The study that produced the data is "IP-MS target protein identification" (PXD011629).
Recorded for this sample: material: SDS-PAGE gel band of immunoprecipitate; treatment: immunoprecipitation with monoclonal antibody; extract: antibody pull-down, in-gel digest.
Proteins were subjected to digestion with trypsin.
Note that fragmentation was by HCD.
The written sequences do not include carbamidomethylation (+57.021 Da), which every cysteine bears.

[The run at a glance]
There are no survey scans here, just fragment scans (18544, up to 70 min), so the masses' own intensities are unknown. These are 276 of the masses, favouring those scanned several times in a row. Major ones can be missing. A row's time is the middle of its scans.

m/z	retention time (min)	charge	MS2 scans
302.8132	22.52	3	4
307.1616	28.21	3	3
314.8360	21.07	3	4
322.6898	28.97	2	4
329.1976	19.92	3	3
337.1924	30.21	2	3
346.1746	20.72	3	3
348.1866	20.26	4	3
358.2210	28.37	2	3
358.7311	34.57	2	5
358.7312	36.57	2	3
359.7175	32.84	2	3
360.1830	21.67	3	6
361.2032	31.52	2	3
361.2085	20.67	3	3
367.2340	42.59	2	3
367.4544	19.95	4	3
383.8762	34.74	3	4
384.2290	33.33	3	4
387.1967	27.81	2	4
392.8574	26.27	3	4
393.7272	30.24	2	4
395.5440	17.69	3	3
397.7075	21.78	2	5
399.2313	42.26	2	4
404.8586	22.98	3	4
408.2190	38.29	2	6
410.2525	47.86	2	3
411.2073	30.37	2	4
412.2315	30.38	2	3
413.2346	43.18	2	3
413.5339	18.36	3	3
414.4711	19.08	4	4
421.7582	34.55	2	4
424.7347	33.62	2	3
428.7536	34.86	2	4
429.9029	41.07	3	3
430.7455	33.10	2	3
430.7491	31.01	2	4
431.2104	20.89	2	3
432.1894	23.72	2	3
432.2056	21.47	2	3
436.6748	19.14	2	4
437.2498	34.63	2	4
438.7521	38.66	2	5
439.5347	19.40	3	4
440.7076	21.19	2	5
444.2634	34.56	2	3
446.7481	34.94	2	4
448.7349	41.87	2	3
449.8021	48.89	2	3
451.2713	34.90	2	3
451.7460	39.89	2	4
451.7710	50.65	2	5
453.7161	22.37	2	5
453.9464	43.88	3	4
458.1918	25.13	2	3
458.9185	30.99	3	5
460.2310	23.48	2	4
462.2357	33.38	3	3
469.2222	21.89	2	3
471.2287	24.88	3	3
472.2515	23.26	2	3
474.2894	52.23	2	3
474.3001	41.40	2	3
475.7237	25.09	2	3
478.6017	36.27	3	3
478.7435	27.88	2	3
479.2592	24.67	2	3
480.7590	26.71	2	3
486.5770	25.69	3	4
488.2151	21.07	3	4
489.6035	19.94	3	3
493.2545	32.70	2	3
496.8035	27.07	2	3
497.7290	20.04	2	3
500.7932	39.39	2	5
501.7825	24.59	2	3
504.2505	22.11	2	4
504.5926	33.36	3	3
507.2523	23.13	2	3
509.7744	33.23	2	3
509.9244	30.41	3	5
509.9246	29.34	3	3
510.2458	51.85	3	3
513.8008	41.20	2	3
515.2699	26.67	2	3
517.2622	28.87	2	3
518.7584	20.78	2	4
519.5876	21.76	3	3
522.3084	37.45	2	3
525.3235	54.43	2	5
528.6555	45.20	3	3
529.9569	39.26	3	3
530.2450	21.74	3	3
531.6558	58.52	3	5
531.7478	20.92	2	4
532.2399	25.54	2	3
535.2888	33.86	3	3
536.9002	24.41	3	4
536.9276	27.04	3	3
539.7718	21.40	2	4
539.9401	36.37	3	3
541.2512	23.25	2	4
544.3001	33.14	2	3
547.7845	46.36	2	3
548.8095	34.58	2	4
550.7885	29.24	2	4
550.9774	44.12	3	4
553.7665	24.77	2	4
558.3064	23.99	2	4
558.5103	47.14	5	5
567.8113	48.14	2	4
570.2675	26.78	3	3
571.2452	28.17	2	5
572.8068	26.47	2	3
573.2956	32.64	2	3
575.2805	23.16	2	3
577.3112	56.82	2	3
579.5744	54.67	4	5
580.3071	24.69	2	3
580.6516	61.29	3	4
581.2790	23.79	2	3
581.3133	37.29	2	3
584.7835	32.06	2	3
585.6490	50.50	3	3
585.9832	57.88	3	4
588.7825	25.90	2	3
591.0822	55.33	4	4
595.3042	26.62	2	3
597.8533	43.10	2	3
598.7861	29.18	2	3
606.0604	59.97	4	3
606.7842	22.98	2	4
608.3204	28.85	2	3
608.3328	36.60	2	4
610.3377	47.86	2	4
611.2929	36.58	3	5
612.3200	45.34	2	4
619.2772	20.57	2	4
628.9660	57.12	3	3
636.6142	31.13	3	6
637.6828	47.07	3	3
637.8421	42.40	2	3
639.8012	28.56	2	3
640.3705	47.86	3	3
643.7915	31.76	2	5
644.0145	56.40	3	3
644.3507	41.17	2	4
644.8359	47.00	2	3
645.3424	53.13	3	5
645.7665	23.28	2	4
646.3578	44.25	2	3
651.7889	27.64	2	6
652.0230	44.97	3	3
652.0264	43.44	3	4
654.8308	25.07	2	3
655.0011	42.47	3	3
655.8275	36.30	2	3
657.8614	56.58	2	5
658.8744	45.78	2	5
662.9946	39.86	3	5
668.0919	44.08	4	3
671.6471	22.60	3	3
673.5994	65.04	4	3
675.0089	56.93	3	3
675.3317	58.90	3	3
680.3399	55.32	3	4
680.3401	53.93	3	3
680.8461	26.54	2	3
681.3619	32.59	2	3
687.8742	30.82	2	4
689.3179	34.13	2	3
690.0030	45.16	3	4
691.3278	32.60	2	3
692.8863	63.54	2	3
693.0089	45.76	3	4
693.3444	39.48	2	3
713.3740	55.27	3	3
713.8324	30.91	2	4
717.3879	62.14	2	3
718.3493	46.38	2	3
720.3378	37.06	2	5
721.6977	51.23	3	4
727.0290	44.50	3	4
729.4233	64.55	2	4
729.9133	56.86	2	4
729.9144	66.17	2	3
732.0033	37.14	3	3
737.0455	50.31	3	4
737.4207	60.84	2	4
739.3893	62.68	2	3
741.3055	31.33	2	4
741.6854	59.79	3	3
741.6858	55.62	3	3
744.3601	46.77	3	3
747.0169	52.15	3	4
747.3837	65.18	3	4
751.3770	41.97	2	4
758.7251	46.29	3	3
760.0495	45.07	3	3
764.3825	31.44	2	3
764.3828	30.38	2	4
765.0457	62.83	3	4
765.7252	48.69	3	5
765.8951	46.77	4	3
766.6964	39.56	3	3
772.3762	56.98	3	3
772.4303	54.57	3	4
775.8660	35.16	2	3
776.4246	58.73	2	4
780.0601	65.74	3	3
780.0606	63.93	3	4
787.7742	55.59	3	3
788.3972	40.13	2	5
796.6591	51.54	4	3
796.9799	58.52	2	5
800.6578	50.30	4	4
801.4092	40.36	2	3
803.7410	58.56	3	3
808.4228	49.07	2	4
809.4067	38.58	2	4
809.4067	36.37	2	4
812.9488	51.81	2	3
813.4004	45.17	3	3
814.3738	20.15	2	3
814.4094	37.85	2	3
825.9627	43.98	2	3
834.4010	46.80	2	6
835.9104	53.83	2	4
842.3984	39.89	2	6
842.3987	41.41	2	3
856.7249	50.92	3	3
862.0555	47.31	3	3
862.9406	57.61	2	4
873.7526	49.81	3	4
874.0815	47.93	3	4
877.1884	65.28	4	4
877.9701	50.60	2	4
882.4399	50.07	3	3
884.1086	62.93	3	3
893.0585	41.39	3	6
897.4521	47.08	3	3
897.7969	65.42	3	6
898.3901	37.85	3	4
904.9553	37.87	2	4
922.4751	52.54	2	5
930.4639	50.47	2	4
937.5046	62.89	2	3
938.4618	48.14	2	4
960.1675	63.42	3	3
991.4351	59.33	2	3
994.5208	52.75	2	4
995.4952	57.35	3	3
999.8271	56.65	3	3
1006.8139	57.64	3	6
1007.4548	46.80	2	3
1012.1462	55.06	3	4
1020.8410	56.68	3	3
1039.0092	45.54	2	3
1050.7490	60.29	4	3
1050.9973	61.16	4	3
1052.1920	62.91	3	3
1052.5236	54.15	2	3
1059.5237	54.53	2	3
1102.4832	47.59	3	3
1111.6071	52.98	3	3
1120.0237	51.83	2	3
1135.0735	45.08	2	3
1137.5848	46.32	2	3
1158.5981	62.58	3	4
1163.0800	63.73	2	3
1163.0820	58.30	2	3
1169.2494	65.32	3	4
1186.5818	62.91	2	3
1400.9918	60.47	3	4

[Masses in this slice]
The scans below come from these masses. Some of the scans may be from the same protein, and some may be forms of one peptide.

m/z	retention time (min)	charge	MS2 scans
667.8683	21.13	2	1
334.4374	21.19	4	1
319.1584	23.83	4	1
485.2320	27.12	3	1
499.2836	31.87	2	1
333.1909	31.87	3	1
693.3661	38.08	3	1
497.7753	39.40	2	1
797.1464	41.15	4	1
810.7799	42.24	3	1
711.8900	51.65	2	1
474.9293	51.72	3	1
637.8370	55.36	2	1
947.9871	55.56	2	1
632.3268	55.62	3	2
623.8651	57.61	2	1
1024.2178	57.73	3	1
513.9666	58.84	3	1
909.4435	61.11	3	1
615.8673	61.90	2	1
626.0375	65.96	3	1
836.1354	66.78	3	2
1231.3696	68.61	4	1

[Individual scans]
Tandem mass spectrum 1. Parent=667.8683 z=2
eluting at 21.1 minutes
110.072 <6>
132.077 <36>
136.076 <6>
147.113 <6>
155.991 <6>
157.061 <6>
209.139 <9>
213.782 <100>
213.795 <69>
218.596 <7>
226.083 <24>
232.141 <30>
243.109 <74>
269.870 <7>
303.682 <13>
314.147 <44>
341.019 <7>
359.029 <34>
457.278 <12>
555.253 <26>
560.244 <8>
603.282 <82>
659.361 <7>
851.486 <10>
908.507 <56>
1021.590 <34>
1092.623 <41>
Proposed peptide: NQALGTHRPVNK
Confidence: 0.99
Also possible: n/a
Protein: RAS protein activator like-3 (RASAL3, Q86YV0, Homo sapiens)
Annotated peaks:
y1	147.113
y4	457.278
y7	851.486
y8	908.507
y9	1021.590
y10	1092.623
b2	243.109
b3	314.147
b2-NH3	226.083
p-NH3(2+)	659.361
immonium H	110.072

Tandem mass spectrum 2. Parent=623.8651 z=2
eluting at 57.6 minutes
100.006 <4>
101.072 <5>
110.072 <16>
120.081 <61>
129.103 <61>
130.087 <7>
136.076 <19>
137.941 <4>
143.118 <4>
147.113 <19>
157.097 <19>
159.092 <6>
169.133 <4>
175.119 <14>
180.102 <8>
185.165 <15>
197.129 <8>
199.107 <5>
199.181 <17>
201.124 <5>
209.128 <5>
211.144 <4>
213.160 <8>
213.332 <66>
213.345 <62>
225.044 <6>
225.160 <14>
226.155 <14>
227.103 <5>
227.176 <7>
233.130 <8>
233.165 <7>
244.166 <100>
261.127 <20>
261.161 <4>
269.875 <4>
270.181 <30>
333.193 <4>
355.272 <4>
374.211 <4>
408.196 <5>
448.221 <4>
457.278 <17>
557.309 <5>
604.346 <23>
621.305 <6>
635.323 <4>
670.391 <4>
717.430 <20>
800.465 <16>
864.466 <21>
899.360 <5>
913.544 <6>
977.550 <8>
Proposed peptide: GVLLM[Oxidation]LFGGVPK
Confidence: 0.99
Also possible: n/a
Protein: DNA replication licensing factor MCM6 (MCM6, Q14566, Homo sapiens)
Annotated peaks:
y1	147.113
y2	244.166
y5	457.278
y6	604.346
y7	717.430
y8	864.466
y9	977.550
b2	157.097
b3	270.181
y1-NH3	130.087
y2-H2O	226.155
y8-CH4SO	800.465
a2	129.103
VP-CO internal	169.133
VL-CO internal	185.165
VP internal	197.129
LL-CO internal	199.181
VL internal	213.160
LL internal	227.176
LM[Oxidation]-CO internal	233.130
LF-CO internal	233.165
LM[Oxidation] internal	261.127
LF internal	261.161
LLM[Oxidation] internal	374.211
M[Oxidation]LF internal	408.196
immonium F	120.081

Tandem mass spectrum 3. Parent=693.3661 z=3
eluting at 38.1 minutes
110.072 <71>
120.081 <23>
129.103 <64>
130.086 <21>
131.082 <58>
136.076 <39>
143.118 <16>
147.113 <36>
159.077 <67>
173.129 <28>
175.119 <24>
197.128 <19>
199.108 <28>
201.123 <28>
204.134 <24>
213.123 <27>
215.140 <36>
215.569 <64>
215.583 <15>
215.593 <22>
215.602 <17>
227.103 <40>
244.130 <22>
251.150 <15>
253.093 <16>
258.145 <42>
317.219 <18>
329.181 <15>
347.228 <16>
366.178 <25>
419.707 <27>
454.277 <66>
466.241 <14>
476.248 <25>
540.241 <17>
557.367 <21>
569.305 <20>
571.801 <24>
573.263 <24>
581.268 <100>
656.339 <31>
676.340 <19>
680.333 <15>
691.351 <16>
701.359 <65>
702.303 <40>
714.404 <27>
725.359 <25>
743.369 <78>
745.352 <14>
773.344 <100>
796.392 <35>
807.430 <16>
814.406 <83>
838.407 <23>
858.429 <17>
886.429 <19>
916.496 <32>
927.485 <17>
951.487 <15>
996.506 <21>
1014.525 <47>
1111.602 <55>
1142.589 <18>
Proposed peptide: TPEASVSAALSRDTKLFER
Confidence: 0.90
Also possible: n/a
Protein: Putative homeodomain-like transcription factor superfamily protein (ZEAMMB73_Zm00001d039002, A0A1D6MCL1, Zea mays)
Annotated peaks:
y1	175.119
b2	199.108
b8	743.369
b9	814.406
b10	927.485
b11	1014.525
b8-H2O	725.359
b9-H2O	796.392
b11-H2O	996.506
immonium F	120.081

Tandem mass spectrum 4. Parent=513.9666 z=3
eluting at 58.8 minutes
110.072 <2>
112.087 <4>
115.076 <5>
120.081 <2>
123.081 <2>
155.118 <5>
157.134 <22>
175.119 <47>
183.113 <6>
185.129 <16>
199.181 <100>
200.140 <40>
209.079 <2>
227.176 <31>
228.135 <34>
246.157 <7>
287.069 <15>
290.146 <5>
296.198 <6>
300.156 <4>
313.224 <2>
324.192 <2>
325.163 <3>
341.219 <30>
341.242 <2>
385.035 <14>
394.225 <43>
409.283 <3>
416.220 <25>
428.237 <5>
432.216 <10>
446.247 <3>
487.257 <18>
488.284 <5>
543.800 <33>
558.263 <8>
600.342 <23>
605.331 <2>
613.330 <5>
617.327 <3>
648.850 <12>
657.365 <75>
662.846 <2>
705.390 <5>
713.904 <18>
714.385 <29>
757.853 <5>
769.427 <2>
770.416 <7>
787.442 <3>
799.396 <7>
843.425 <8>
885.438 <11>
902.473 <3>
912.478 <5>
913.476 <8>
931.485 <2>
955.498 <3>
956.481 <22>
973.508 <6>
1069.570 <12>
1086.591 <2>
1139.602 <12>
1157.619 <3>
Proposed peptide: no reliable match

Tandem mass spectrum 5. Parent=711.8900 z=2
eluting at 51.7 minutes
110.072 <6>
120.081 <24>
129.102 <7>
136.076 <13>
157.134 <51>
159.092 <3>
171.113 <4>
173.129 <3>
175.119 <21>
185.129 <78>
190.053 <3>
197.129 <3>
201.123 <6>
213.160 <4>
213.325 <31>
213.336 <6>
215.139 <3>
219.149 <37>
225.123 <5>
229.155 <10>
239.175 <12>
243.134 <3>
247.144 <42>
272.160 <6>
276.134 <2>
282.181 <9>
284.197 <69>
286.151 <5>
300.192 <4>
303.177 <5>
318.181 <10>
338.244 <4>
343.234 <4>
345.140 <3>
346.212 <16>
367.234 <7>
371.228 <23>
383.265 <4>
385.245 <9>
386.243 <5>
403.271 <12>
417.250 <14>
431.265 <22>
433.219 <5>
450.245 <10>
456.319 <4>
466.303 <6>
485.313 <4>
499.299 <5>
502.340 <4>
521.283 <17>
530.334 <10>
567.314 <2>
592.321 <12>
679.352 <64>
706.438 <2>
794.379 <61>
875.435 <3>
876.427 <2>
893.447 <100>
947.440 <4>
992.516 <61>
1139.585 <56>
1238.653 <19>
Proposed peptide: AIVFVVDSAAFQR
Confidence: 0.99
Also possible: n/a
Protein: Signal recognition particle receptor subunit beta (SRPRB, Q9Y5M8, Homo sapiens)
Annotated peaks:
y1	175.119
y2	303.177
y3	450.245
y4	521.283
y5	592.321
y6	679.352
y7	794.379
y8	893.447
y9	992.516
y10	1139.585
y11	1238.653
b2	185.129
b3	284.197
b4	431.265
b5	530.334
y2-NH3	286.151
y3-NH3	433.219
y8-H2O	875.435
y8-NH3	876.427
a2	157.134
a4	403.271
a5	502.340
IV internal	213.160
VF-CO internal	219.149
VF internal	247.144
FQ internal	276.134
DSAA internal	345.140
VFV internal	346.212
immonium F	120.081

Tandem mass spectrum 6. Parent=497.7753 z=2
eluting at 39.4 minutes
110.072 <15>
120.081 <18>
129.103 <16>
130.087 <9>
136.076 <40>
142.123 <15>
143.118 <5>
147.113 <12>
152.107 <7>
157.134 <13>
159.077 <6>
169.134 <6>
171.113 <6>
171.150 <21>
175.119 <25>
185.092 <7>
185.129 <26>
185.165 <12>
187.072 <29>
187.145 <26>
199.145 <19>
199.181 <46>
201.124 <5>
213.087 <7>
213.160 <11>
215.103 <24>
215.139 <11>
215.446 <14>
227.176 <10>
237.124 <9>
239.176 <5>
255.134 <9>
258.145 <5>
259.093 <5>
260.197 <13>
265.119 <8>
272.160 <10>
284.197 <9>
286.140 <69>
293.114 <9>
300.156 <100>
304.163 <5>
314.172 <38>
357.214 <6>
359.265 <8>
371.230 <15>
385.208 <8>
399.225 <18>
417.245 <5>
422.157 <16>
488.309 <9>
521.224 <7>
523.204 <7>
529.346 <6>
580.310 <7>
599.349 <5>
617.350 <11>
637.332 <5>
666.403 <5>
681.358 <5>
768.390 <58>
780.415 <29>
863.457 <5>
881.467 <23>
Proposed peptide: TLYEDLLK
Confidence: 0.95
Also possible: n/a
Protein: Uncharacterized protein isoform X1 (LOC137489834, A0AC58H975, Danio rerio)
Annotated peaks:
y1	147.113
y2	260.197
y4	488.309
y5	617.350
y6	780.415
b2	215.139
y1-H2O	129.103
y1-NH3	130.087
a2	187.145
immonium Y	136.076

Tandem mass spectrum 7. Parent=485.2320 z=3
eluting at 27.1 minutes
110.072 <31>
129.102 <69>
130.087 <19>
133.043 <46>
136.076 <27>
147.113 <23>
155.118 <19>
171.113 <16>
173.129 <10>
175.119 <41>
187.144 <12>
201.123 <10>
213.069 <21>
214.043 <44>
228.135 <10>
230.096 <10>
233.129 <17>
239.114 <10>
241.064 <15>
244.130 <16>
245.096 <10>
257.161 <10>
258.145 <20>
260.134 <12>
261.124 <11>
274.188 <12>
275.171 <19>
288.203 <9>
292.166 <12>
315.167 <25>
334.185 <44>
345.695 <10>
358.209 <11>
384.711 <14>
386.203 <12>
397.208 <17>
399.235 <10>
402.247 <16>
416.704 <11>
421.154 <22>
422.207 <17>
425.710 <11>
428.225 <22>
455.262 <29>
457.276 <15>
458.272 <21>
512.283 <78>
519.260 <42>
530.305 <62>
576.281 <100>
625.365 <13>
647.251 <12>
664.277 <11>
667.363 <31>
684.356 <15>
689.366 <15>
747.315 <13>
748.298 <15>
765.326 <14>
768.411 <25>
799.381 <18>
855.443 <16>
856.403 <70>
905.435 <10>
Proposed peptide: CPYKDTLGPM[Oxidation]QK
Confidence: 0.99
Also possible: n/a
Protein: Eukaryotic translation initiation factor 3 subunit G (EIF3G, O75821, Homo sapiens)
Annotated peaks:
y1	147.113
y2	275.171
y3	422.207
y4	519.260
y4(2+)	260.134
y5	576.281
y6	689.366
y8	905.435
b3	421.154
b5	664.277
b6	765.326
y1-H2O	129.102
y1-NH3	130.087
y2-H2O	257.161
y2-NH3	258.145
y3-CH4SO	358.209
y4-CH4SO	455.262
y4-CH4SO(2+)	228.135
y5-CH4SO	512.283
y6-CH4SO	625.365
b5-NH3	647.251
b6-H2O	747.315
b6-NH3	748.298
a1	133.043
a2	230.096
immonium Y	136.076

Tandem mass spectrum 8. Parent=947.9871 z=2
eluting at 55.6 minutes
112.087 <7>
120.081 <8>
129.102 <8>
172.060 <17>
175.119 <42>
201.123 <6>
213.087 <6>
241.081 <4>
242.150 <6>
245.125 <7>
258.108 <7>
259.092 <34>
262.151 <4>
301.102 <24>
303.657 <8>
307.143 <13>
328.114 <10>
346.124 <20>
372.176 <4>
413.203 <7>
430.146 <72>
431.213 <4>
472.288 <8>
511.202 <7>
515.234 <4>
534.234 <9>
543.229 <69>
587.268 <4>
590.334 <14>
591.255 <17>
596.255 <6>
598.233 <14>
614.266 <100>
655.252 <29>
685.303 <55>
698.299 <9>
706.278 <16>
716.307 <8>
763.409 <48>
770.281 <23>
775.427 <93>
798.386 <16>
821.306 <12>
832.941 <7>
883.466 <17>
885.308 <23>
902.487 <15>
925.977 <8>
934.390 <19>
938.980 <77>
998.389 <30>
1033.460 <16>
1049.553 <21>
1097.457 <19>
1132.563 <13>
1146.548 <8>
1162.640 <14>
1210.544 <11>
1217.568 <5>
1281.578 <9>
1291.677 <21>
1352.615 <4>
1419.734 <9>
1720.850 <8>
Proposed peptide: ETDLQELFRPFGSISR
Confidence: 0.99
Also possible: n/a
Protein: Eukaryotic translation initiation factor 3 subunit G (EIF3G, O75821, Homo sapiens)
Annotated peaks:
y1	175.119
y2	262.151
y7	763.409
y10(2+)	590.334
y13(2+)	775.427
y14(2+)	832.941
y15(2+)	883.466
b3	346.124
b5	587.268
b6	716.307
b9	1132.563
b15	1720.850
y2-NH3	245.125
y8-NH3	902.487
y9-NH3	1049.553
y10-NH3	1162.640
y11-NH3	1291.677
y12-NH3	1419.734
b2-H2O	213.087
b3-H2O	328.114
b6-H2O	698.299
p-H2O(2+)	938.980
immonium R-NH3	112.087
immonium F	120.081

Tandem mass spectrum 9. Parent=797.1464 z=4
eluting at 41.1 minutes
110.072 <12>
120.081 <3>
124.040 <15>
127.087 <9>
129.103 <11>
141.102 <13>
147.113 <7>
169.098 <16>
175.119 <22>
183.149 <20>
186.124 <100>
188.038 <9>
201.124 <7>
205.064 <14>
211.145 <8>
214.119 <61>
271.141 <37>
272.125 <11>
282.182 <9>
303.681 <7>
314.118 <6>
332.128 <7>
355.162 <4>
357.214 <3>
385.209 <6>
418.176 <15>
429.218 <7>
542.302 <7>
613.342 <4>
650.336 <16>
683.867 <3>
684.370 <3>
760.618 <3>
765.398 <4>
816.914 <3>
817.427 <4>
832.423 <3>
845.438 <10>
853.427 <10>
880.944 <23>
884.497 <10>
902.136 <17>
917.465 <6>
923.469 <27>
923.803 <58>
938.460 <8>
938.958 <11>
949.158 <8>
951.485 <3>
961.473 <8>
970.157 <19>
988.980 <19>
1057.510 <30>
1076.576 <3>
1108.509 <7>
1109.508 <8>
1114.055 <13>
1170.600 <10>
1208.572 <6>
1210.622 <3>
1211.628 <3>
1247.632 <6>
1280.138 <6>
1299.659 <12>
Proposed peptide: NVGM[Oxidation]PIAM[Oxidation]LLHTDGAHERPGGDATVTISHR
Confidence: 0.99
Also possible: n/a
Protein: Bifunctional methylenetetrahydrofolate dehydrogenase/cyclohydrolase, mitochondrial (MTHFD2, P13995, Homo sapiens)
Annotated peaks:
y1	175.119
y5	613.342
y8	884.497
y12	1210.622
y13(2+)	683.867
y15(2+)	816.914
y17(2+)	880.944
y18(2+)	938.460
y19(2+)	988.980
y20(2+)	1057.510
y21(2+)	1114.055
y22(2+)	1170.600
y24(3+)	853.427
y26(3+)	923.469
b2	214.119
b3	271.141
b4	418.176
a2	186.124
PI-CO internal	183.149
TV internal	201.124
GM[Oxidation] internal	205.064
PI internal	211.145
PIA internal	282.182
M[Oxidation]PIA internal	429.218
PIAM[Oxidation]L internal	542.302
immonium H	110.072
y13(2+) M+1	684.370
y26(3+) M+1	923.803
y18(2+) M+1	938.958
y12 M+1	1211.628

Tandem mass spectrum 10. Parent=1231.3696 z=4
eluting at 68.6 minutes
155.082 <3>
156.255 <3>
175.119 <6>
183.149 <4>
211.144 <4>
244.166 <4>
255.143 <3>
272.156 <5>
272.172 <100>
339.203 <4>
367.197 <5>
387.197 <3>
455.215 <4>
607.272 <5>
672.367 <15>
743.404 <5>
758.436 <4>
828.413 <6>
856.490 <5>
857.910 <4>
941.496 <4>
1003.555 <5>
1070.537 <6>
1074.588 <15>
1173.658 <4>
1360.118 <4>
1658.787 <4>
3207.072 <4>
Proposed peptide: none found

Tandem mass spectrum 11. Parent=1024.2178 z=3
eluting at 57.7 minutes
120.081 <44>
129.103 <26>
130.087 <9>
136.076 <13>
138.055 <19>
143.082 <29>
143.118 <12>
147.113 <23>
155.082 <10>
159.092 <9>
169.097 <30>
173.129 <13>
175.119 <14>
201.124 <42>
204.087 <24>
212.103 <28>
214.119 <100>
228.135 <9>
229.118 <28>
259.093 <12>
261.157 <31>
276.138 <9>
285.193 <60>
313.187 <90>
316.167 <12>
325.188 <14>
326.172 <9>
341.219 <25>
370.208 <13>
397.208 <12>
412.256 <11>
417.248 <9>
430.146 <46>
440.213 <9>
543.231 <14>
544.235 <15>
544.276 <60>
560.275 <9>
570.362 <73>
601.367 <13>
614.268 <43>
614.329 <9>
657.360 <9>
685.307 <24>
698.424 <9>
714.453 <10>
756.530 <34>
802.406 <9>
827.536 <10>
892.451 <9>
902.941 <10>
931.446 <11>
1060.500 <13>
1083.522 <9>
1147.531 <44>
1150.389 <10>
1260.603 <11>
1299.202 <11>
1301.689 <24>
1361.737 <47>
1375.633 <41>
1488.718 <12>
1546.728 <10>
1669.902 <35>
Proposed peptide: AAAVVGINSETIM[Oxidation]KPASISEEELLNLINK
Confidence: 0.90
Also possible: n/a
Protein: Bifunctional methylenetetrahydrofolate dehydrogenase/cyclohydrolase, mitochondrial (MTHFD2, P13995, Homo sapiens)
Annotated peaks:
y1	147.113
y2	261.157
y5	601.367
y6	714.453
y7	827.536
y11	1301.689
y15	1669.902
b2	143.082
b3	214.119
b4	313.187
b5	412.256
y1-H2O	129.103
y1-NH3	130.087
a4	285.193
LLN internal	341.219

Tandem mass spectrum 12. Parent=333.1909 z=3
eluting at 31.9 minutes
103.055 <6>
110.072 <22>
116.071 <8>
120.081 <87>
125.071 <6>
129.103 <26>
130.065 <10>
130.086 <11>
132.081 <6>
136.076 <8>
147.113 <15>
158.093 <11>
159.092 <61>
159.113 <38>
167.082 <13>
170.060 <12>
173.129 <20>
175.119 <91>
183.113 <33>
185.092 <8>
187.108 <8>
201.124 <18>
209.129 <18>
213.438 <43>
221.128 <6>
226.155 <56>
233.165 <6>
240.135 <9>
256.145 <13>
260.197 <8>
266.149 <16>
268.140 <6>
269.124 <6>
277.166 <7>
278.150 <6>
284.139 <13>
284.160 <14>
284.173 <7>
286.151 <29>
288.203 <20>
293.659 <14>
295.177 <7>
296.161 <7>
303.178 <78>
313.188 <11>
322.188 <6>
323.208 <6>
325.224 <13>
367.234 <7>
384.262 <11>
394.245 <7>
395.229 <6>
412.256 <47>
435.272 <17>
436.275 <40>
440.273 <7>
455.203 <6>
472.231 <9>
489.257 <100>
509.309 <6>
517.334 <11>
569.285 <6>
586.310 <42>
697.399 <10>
Proposed peptide: KPSVPWQR
Confidence: 0.99
Also possible: n/a
Protein: RAS protein activator like-3 (RASAL3, Q86YV0, Homo sapiens)
Annotated peaks:
y1	175.119
y2	303.178
y3	489.257
y4	586.310
y4(2+)	293.659
b2	226.155
b3	313.188
b4	412.256
b5	509.309
y1-NH3	158.093
y2-NH3	286.151
y3-NH3	472.231
y4-NH3	569.285
b2-NH3	209.129
b3-H2O	295.177
b3-NH3	296.161
b4-H2O	394.245
b4-NH3	395.229
a4	384.262
SV-CO internal	159.113
PS-H2O internal	167.082
PS internal	185.092
SV internal	187.108
PW-CO internal	256.145
PSV-H2O internal	266.149
PW internal	284.139
PSV internal	284.160
immonium W	159.092

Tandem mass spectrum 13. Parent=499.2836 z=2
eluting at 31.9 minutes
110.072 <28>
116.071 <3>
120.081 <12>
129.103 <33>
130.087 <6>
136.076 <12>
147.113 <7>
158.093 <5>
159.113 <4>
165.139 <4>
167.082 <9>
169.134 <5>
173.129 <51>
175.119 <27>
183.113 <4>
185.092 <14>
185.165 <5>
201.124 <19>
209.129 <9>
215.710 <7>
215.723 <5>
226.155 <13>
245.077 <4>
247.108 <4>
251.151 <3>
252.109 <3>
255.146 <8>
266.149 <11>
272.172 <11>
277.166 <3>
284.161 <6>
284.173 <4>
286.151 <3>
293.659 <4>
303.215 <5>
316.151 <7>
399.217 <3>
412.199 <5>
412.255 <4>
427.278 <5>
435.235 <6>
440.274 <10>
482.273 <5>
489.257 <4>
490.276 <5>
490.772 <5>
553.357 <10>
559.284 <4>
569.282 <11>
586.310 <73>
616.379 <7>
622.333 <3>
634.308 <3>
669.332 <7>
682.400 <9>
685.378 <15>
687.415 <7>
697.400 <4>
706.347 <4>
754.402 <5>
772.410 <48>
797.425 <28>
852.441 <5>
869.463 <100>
The same neutral mass as scan 12, at another charge and at about the same time. Recurring here: that scan's b2, b4, y1, y3, y4 and y4(2+).
Proposed peptide: KPSVPWQR
Confidence: 0.99
Also possible: n/a
Protein: RAS protein activator like-3 (RASAL3, Q86YV0, Homo sapiens)
Annotated peaks:
y1	175.119
y3	489.257
y4	586.310
y4(2+)	293.659
y5	685.378
y6	772.410
y7	869.463
y7(2+)	435.235
b2	226.155
b4	412.255
y1-NH3	158.093
y2-NH3	286.151
y4-NH3	569.282
y6-H2O	754.402
y7-NH3	852.441
b2-NH3	209.129
p-H2O(2+)	490.276
p-NH3(2+)	490.772
PS-H2O internal	167.082
PS internal	185.092
PSV-H2O internal	266.149
PSV internal	284.161
PWQ internal	412.199

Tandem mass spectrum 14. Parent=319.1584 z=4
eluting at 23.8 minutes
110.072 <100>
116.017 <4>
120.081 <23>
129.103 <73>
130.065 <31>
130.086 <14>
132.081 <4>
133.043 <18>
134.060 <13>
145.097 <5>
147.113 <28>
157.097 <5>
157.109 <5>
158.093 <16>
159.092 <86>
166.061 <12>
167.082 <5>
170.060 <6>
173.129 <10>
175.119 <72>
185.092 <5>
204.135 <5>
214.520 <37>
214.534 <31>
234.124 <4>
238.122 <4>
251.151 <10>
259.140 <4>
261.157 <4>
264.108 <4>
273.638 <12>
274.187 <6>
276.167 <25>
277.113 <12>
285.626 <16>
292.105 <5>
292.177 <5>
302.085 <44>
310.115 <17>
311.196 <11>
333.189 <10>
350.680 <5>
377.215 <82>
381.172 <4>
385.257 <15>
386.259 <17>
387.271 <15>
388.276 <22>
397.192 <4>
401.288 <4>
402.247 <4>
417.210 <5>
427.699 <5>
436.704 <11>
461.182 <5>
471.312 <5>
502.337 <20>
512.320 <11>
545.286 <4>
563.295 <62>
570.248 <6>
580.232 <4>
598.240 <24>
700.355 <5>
Proposed peptide: ICKGDHWTTR
Confidence: 0.99
Also possible: n/a
Protein: Eukaryotic translation initiation factor 3 subunit G (EIF3G, O75821, Homo sapiens)
Annotated peaks:
y1	175.119
y2	276.167
y3	377.215
y4	563.295
y5	700.355
y5(2+)	350.680
y5(3+)	234.124
y7(2+)	436.704
y1-H2O	157.109
y1-NH3	158.093
y2-NH3	259.140
y4-H2O	545.286
y4-NH3(2+)	273.638
y7-H2O(2+)	427.699
GDH internal	310.115
CKGD internal	461.182
immonium H	110.072
immonium C(cam)	133.043
immonium W	159.092

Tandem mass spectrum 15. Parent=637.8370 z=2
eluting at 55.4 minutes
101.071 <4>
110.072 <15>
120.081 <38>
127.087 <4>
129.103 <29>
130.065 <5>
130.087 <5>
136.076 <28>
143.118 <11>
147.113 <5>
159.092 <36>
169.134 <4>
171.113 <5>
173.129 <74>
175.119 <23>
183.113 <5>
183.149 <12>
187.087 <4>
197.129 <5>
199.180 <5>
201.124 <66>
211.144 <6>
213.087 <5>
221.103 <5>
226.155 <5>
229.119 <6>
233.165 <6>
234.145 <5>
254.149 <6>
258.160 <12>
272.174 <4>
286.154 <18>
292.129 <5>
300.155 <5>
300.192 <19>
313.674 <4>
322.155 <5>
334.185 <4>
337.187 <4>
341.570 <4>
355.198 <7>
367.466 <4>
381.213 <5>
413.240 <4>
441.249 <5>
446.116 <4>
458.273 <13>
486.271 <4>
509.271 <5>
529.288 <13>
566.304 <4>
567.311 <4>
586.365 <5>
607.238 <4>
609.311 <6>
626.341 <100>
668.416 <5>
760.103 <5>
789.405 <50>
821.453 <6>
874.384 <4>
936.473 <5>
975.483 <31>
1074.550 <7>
Proposed peptide: SIVWYPPWAR
Confidence: 0.99
Also possible: n/a
Protein: Armadillo repeat-containing X-linked protein 3 (ARMCX3, Q9UH62, Homo sapiens)
Annotated peaks:
y1	175.119
y4	529.288
y5	626.341
y5(2+)	313.674
y6	789.405
y7	975.483
y8	1074.550
b2	201.124
b3	300.192
b4	486.271
y5-NH3	609.311
b2-H2O	183.113
a2	173.129
a4	458.273
VW-CO internal	258.160
VW internal	286.154
immonium Y	136.076
immonium W	159.092

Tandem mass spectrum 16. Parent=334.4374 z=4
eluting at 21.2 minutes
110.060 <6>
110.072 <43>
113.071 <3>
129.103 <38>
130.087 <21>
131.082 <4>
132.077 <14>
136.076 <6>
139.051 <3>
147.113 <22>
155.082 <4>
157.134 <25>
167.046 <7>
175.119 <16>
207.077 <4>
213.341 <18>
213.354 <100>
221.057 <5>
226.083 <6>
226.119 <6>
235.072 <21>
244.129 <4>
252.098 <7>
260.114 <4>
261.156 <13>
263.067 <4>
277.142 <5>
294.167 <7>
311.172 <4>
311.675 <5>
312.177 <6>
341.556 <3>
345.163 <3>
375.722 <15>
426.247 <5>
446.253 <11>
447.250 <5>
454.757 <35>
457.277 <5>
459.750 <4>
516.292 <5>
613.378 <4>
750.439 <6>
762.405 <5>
Proposed peptide: NQALGTHRPVNK
Confidence: 0.99
Also possible: n/a
Protein: RAS protein activator like-3 (RASAL3, Q86YV0, Homo sapiens)
Annotated peaks:
y1	147.113
y2	261.156
y2(2+)	131.082
y4	457.277
y5	613.378
y6	750.439
y6(2+)	375.722
y7(2+)	426.247
y8(2+)	454.757
y1-H2O	129.103
y1-NH3	130.087
y2-NH3	244.129
b2-NH3	226.083
PVN internal	311.172
immonium H	110.072

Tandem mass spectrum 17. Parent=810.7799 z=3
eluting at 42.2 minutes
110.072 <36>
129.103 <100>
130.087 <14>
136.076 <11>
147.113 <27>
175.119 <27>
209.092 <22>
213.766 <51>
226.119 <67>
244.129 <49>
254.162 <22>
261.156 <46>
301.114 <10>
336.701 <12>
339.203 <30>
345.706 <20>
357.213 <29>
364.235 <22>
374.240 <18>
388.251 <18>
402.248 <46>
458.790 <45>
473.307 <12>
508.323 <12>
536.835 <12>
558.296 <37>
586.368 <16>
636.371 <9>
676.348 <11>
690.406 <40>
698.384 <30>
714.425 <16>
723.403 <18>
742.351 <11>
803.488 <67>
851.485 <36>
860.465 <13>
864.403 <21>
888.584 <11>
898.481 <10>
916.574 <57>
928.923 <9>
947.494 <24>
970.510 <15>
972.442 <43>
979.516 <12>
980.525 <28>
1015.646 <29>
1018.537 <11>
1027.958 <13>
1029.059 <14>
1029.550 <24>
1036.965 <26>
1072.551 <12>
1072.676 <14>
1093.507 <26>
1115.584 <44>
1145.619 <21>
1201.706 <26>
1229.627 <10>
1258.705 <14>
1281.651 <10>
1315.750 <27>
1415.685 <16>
Proposed peptide: RPHLSVILVGENPASHSYVLNK
Confidence: 0.99
Also possible: n/a
Protein: Bifunctional methylenetetrahydrofolate dehydrogenase/cyclohydrolase, mitochondrial (MTHFD2, P13995, Homo sapiens)
Annotated peaks:
y1	147.113
y2	261.156
y3	374.240
y4	473.307
y5	636.371
y6	723.403
y7	860.465
y8	947.494
y9	1018.537
y10	1115.584
y10(2+)	558.296
y11	1229.627
y13	1415.685
b2	254.162
b6	690.406
b6(2+)	345.706
b7	803.488
b7(2+)	402.248
b8	916.574
b8(2+)	458.790
b9	1015.646
b9(2+)	508.323
b10(2+)	536.835
b11	1201.706
b12	1315.750
b18(2+)	979.516
b19(2+)	1029.059
y1-H2O	129.103
y1-NH3	130.087
y2-NH3	244.129
y3-NH3	357.213
b6-H2O(2+)	336.701
b13-NH3(2+)	698.384
b18-H2O(2+)	970.510
a8	888.584
GEN internal	301.114
immonium H	110.072
immonium Y	136.076

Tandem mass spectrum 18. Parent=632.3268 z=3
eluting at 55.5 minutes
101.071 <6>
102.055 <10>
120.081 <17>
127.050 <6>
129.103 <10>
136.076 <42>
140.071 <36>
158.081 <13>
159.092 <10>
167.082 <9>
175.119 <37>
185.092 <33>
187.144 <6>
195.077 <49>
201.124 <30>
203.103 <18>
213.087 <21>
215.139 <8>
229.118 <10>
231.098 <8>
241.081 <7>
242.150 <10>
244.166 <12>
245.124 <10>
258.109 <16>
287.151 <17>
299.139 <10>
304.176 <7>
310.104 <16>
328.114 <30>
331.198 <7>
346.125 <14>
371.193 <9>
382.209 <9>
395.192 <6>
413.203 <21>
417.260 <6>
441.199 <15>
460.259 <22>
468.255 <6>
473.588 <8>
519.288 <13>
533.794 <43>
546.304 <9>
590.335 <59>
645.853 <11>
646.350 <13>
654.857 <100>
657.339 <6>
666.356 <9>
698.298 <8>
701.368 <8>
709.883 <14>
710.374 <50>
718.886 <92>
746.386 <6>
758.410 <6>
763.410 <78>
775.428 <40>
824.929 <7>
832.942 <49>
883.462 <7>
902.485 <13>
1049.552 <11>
Same neutral mass as scan 8, at another charge and at about the same time. Recurring here: scan 8's b3, y1, y7, y10(2+), y13(2+), y14(2+) and y15(2+).
Proposed peptide: ETDLQELFRPFGSISR
Confidence: 0.99
Also possible: n/a
Protein: Eukaryotic translation initiation factor 3 subunit G (EIF3G, O75821, Homo sapiens)
Annotated peaks:
y1	175.119
y5	519.288
y6	666.356
y7	763.410
y7(2+)	382.209
y8(2+)	460.259
y9(2+)	533.794
y10(2+)	590.335
y11(2+)	654.857
y12(2+)	718.886
y13(2+)	775.428
y14(2+)	832.942
y15(2+)	883.462
b2	231.098
b3	346.125
y2-NH3	245.124
y7-NH3	746.386
y8-NH3	902.485
y9-NH3	1049.552
y11-H2O(2+)	645.853
y11-NH3(2+)	646.350
y12-H2O(2+)	709.883
y12-NH3(2+)	710.374
b2-H2O	213.087
b3-H2O	328.114
b4-H2O	441.199
b6-H2O	698.298
a1	102.055
a2	203.103
SI internal	201.124
DL internal	229.118
LQ internal	242.150
QE internal	258.109
FR internal	304.176
LQE internal	371.193
LFR internal	417.260
ELFR internal	546.304
immonium Q	101.071
immonium F	120.081

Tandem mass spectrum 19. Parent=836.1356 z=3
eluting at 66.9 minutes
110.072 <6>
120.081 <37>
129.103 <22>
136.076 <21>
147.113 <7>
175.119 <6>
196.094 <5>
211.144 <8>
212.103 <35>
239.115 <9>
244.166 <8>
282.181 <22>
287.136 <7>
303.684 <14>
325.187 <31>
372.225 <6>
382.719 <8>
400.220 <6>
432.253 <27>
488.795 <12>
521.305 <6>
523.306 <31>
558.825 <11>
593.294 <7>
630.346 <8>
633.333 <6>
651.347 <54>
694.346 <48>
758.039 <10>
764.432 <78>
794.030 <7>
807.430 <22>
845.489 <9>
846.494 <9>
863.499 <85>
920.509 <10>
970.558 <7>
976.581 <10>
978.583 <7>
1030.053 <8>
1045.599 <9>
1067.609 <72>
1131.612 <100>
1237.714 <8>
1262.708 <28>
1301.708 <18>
Proposed peptide: HTILADIVISAAGIPNLITADM[Oxidation]IK
Confidence: 0.99
Also possible: n/a
Protein: Bifunctional methylenetetrahydrofolate dehydrogenase/cyclohydrolase, mitochondrial (MTHFD2, P13995, Homo sapiens)
Annotated peaks:
y1	147.113
y5	593.294
y6	694.346
y7	807.430
y8	920.509
y10	1131.612
y12	1301.708
b2	239.115
b6	651.347
b7	764.432
b7(2+)	382.719
b8	863.499
b8(2+)	432.253
b9	976.581
b9(2+)	488.795
b13	1262.708
y1-H2O	129.103
y6-CH4SO	630.346
y9-CH4SO	970.558
y10-CH4SO	1067.609
y12-CH4SO	1237.714
b6-H2O	633.333
b8-H2O	845.489
b10-H2O	1045.599
b10-H2O(2+)	523.306
b11-H2O(2+)	558.825
IP internal	211.144
PN internal	212.103
SAAG internal	287.136
IPN internal	325.187
immonium H	110.072
b8-H2O M+1	846.494

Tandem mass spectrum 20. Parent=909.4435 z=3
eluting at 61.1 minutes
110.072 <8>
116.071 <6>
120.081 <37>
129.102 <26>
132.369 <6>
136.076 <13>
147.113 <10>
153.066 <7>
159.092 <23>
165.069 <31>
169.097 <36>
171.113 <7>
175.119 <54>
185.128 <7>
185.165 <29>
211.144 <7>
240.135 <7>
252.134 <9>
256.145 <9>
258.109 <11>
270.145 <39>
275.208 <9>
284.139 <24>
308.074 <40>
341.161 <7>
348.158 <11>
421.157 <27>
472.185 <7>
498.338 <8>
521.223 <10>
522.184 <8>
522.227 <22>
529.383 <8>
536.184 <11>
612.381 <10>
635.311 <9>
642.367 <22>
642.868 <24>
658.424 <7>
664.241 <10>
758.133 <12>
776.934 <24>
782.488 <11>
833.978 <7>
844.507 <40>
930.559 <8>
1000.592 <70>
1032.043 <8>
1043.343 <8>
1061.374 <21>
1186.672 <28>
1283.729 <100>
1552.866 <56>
Proposed peptide: M[Oxidation]CLDQYSM[Oxidation]LPATPWGVWEIIKR
Confidence: 0.99
Also possible: n/a
Protein: Bifunctional methylenetetrahydrofolate dehydrogenase/cyclohydrolase, mitochondrial (MTHFD2, P13995, Homo sapiens)
Annotated peaks:
y1	175.119
y4	529.383
y5	658.424
y6	844.507
y8	1000.592
y9	1186.672
y10	1283.729
y10(2+)	642.367
y13	1552.866
y13(2+)	776.934
y17(2+)	1032.043
b2	308.074
b3	421.157
b4	536.184
b5	664.241
b8	1061.374
b4-CH4SO	472.185
PA internal	169.097
LP internal	211.144
PAT-H2O internal	252.134
PW-CO internal	256.145
PAT internal	270.145
PW internal	284.139
PWG internal	341.161
SM[Oxidation]L internal	348.158
immonium Y	136.076
immonium W	159.092
y10(2+) M+1	642.868

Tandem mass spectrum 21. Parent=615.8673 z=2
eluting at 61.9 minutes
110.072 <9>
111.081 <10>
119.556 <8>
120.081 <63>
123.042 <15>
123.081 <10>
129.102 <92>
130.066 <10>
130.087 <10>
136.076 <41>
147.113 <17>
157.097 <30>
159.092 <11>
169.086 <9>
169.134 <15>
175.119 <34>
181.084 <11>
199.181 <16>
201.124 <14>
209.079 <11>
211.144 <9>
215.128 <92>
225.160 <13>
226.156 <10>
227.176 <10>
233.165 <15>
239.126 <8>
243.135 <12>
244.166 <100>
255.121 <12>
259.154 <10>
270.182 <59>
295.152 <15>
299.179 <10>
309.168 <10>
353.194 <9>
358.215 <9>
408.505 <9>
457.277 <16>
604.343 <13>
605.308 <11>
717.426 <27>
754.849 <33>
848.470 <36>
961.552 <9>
Against scan 2, the neutral mass is about 16.00 Da lighter. Recurring here: that scan's b2, b3, y1, y2, y5, y6 and y7. Shifted by that mass: scan 2's y8 to 848.470, y9 to 961.552.
Proposed peptide: GVLLMLFGGVPK
Confidence: 0.99
Also possible: n/a
Protein: DNA replication licensing factor MCM6 (MCM6, Q14566, Homo sapiens)
Annotated peaks:
y1	147.113
y2	244.166
y5	457.277
y6	604.343
y7	717.426
y8	848.470
y9	961.552
b2	157.097
b3	270.182
y1-NH3	130.087
y2-H2O	226.156
a2	129.102
LL-CO internal	199.181
LL internal	227.176
LLM internal	358.215
immonium F	120.081

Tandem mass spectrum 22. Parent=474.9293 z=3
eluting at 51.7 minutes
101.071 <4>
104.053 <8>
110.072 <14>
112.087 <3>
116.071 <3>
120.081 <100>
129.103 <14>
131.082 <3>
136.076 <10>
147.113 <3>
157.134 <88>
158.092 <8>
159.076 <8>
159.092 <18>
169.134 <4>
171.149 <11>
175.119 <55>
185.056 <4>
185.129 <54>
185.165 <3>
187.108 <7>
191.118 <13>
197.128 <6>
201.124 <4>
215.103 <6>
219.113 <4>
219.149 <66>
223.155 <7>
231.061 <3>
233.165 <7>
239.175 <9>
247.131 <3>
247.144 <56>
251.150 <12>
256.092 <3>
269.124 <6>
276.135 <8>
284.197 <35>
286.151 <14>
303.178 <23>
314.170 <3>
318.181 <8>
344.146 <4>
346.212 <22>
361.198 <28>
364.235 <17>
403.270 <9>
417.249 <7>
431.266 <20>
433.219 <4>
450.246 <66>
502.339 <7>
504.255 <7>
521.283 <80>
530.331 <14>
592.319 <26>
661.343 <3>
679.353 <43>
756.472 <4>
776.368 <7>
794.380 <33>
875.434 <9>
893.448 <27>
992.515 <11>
Same neutral mass as scan 5, in a different charge state and at about the same time. Shared peaks include that scan's y2, y3, y4, y5, y6, y7, y8 and y9.
Proposed peptide: AIVFVVDSAAFQR
Confidence: 0.99
Also possible: n/a
Protein: Signal recognition particle receptor subunit beta (SRPRB, Q9Y5M8, Homo sapiens)
Annotated peaks:
y1	175.119
y2	303.178
y3	450.246
y4	521.283
y5	592.319
y6	679.353
y7	794.380
y8	893.448
y9	992.515
b2	185.129
b3	284.197
b4	431.266
b5	530.331
y1-NH3	158.092
y2-NH3	286.151
y3-NH3	433.219
y4-NH3	504.255
y6-H2O	661.343
y7-H2O	776.368
y8-H2O	875.434
a2	157.134
a4	403.270
a5	502.339
SA-CO internal	131.082
SA internal	159.076
VD-CO internal	187.108
AF-CO internal	191.118
VD internal	215.103
AF internal	219.113
VF-CO internal	219.149
VF internal	247.144
FQ internal	276.135
VVD internal	314.170
VFV internal	346.212
immonium Q	101.071
immonium R-NH3	112.087
immonium F	120.081

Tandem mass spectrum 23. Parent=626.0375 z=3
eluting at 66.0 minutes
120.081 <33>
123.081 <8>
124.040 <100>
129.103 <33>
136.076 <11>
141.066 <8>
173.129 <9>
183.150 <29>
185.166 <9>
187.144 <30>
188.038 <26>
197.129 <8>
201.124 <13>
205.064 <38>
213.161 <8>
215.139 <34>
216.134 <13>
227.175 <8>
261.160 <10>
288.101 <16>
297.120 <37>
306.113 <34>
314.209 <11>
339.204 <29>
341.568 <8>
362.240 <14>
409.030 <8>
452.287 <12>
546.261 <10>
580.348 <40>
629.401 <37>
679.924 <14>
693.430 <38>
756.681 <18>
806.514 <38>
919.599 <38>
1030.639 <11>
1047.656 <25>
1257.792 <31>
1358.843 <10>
Proposed peptide: GM[Oxidation]TLVTPLQLLLFASKK
Confidence: 0.99
Also possible: n/a
Protein: ATP-dependent RNA helicase A (DHX9, Q08211, Homo sapiens)
Annotated peaks:
y3	362.240
y5	580.348
y6	693.430
y7	806.514
y8	919.599
y9	1047.656
y11	1257.792
y11(2+)	629.401
y12	1358.843
y12(2+)	679.924
b2	205.064
b3	306.113
y1-H2O	129.103
y9-NH3	1030.639
b2-CH4SO	141.066
b3-H2O	288.101
VT-CO internal	173.129
LV-CO internal	185.166
TL-CO internal	187.144
TL-H2O internal	197.129
VT internal	201.124
LV internal	213.161
TL internal	215.139
SK internal	216.134
LL internal	227.175
LF internal	261.160
TLV internal	314.209
PLQ internal	339.204
PLQL internal	452.287
immonium F	120.081

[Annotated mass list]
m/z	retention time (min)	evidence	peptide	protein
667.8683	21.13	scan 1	NQALGTHRPVNK	RASAL3
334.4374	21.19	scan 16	NQALGTHRPVNK	RASAL3
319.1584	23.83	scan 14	ICKGDHWTTR	EIF3G
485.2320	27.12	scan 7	CPYKDTLGPM[Oxidation]QK	EIF3G
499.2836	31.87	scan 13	KPSVPWQR	RASAL3
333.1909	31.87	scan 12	KPSVPWQR	RASAL3
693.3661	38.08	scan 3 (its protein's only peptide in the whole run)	TPEASVSAALSRDTKLFER	Putative homeodomain-like transcription factor superfamily protein (A0A1D6MCL1) (rests on one peptide)
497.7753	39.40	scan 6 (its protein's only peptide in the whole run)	TLYEDLLK	Uncharacterized protein isoform X1 (A0AC58H975) (rests on one peptide)
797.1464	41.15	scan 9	NVGM[Oxidation]PIAM[Oxidation]LLHTDGAHERPGGDATVTISHR	MTHFD2
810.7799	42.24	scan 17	RPHLSVILVGENPASHSYVLNK	MTHFD2
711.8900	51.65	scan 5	AIVFVVDSAAFQR	SRPRB
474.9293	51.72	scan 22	AIVFVVDSAAFQR	SRPRB
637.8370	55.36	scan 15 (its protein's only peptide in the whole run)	SIVWYPPWAR	ARMCX3 (rests on one peptide)
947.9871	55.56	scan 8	ETDLQELFRPFGSISR	EIF3G
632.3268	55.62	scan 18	ETDLQELFRPFGSISR	EIF3G
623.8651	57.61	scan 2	GVLLM[Oxidation]LFGGVPK	MCM6
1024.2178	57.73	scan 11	AAAVVGINSETIM[Oxidation]KPASISEEELLNLINK	MTHFD2
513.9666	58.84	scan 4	unknown	-
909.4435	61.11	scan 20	M[Oxidation]CLDQYSM[Oxidation]LPATPWGVWEIIKR	MTHFD2
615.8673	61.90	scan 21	GVLLMLFGGVPK	MCM6
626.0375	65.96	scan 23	GM[Oxidation]TLVTPLQLLLFASKK	DHX9
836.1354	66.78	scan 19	HTILADIVISAAGIPNLITADM[Oxidation]IK	MTHFD2
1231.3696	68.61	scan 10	unknown	-

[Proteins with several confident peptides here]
- Scans 1, 12, 13 and 16: 2 peptides of RAS protein activator like-3 (RASAL3, Q86YV0, Homo sapiens). These scans cover residues 863-870 and 879-890 of its 1011 residues.
- Scans 7, 8, 14 and 18: 3 peptides of Eukaryotic translation initiation factor 3 subunit G (EIF3G, O75821, Homo sapiens). These scans cover residues 159-180 and 252-267 of its 320 residues.
- Scans 9, 11, 17, 19 and 20: 5 peptides of Bifunctional methylenetetrahydrofolate dehydrogenase/cyclohydrolase, mitochondrial (MTHFD2, P13995, Homo sapiens). These scans cover residues 67-88, 91-119, 165-186, 204-233 and 243-266 of its 350 residues.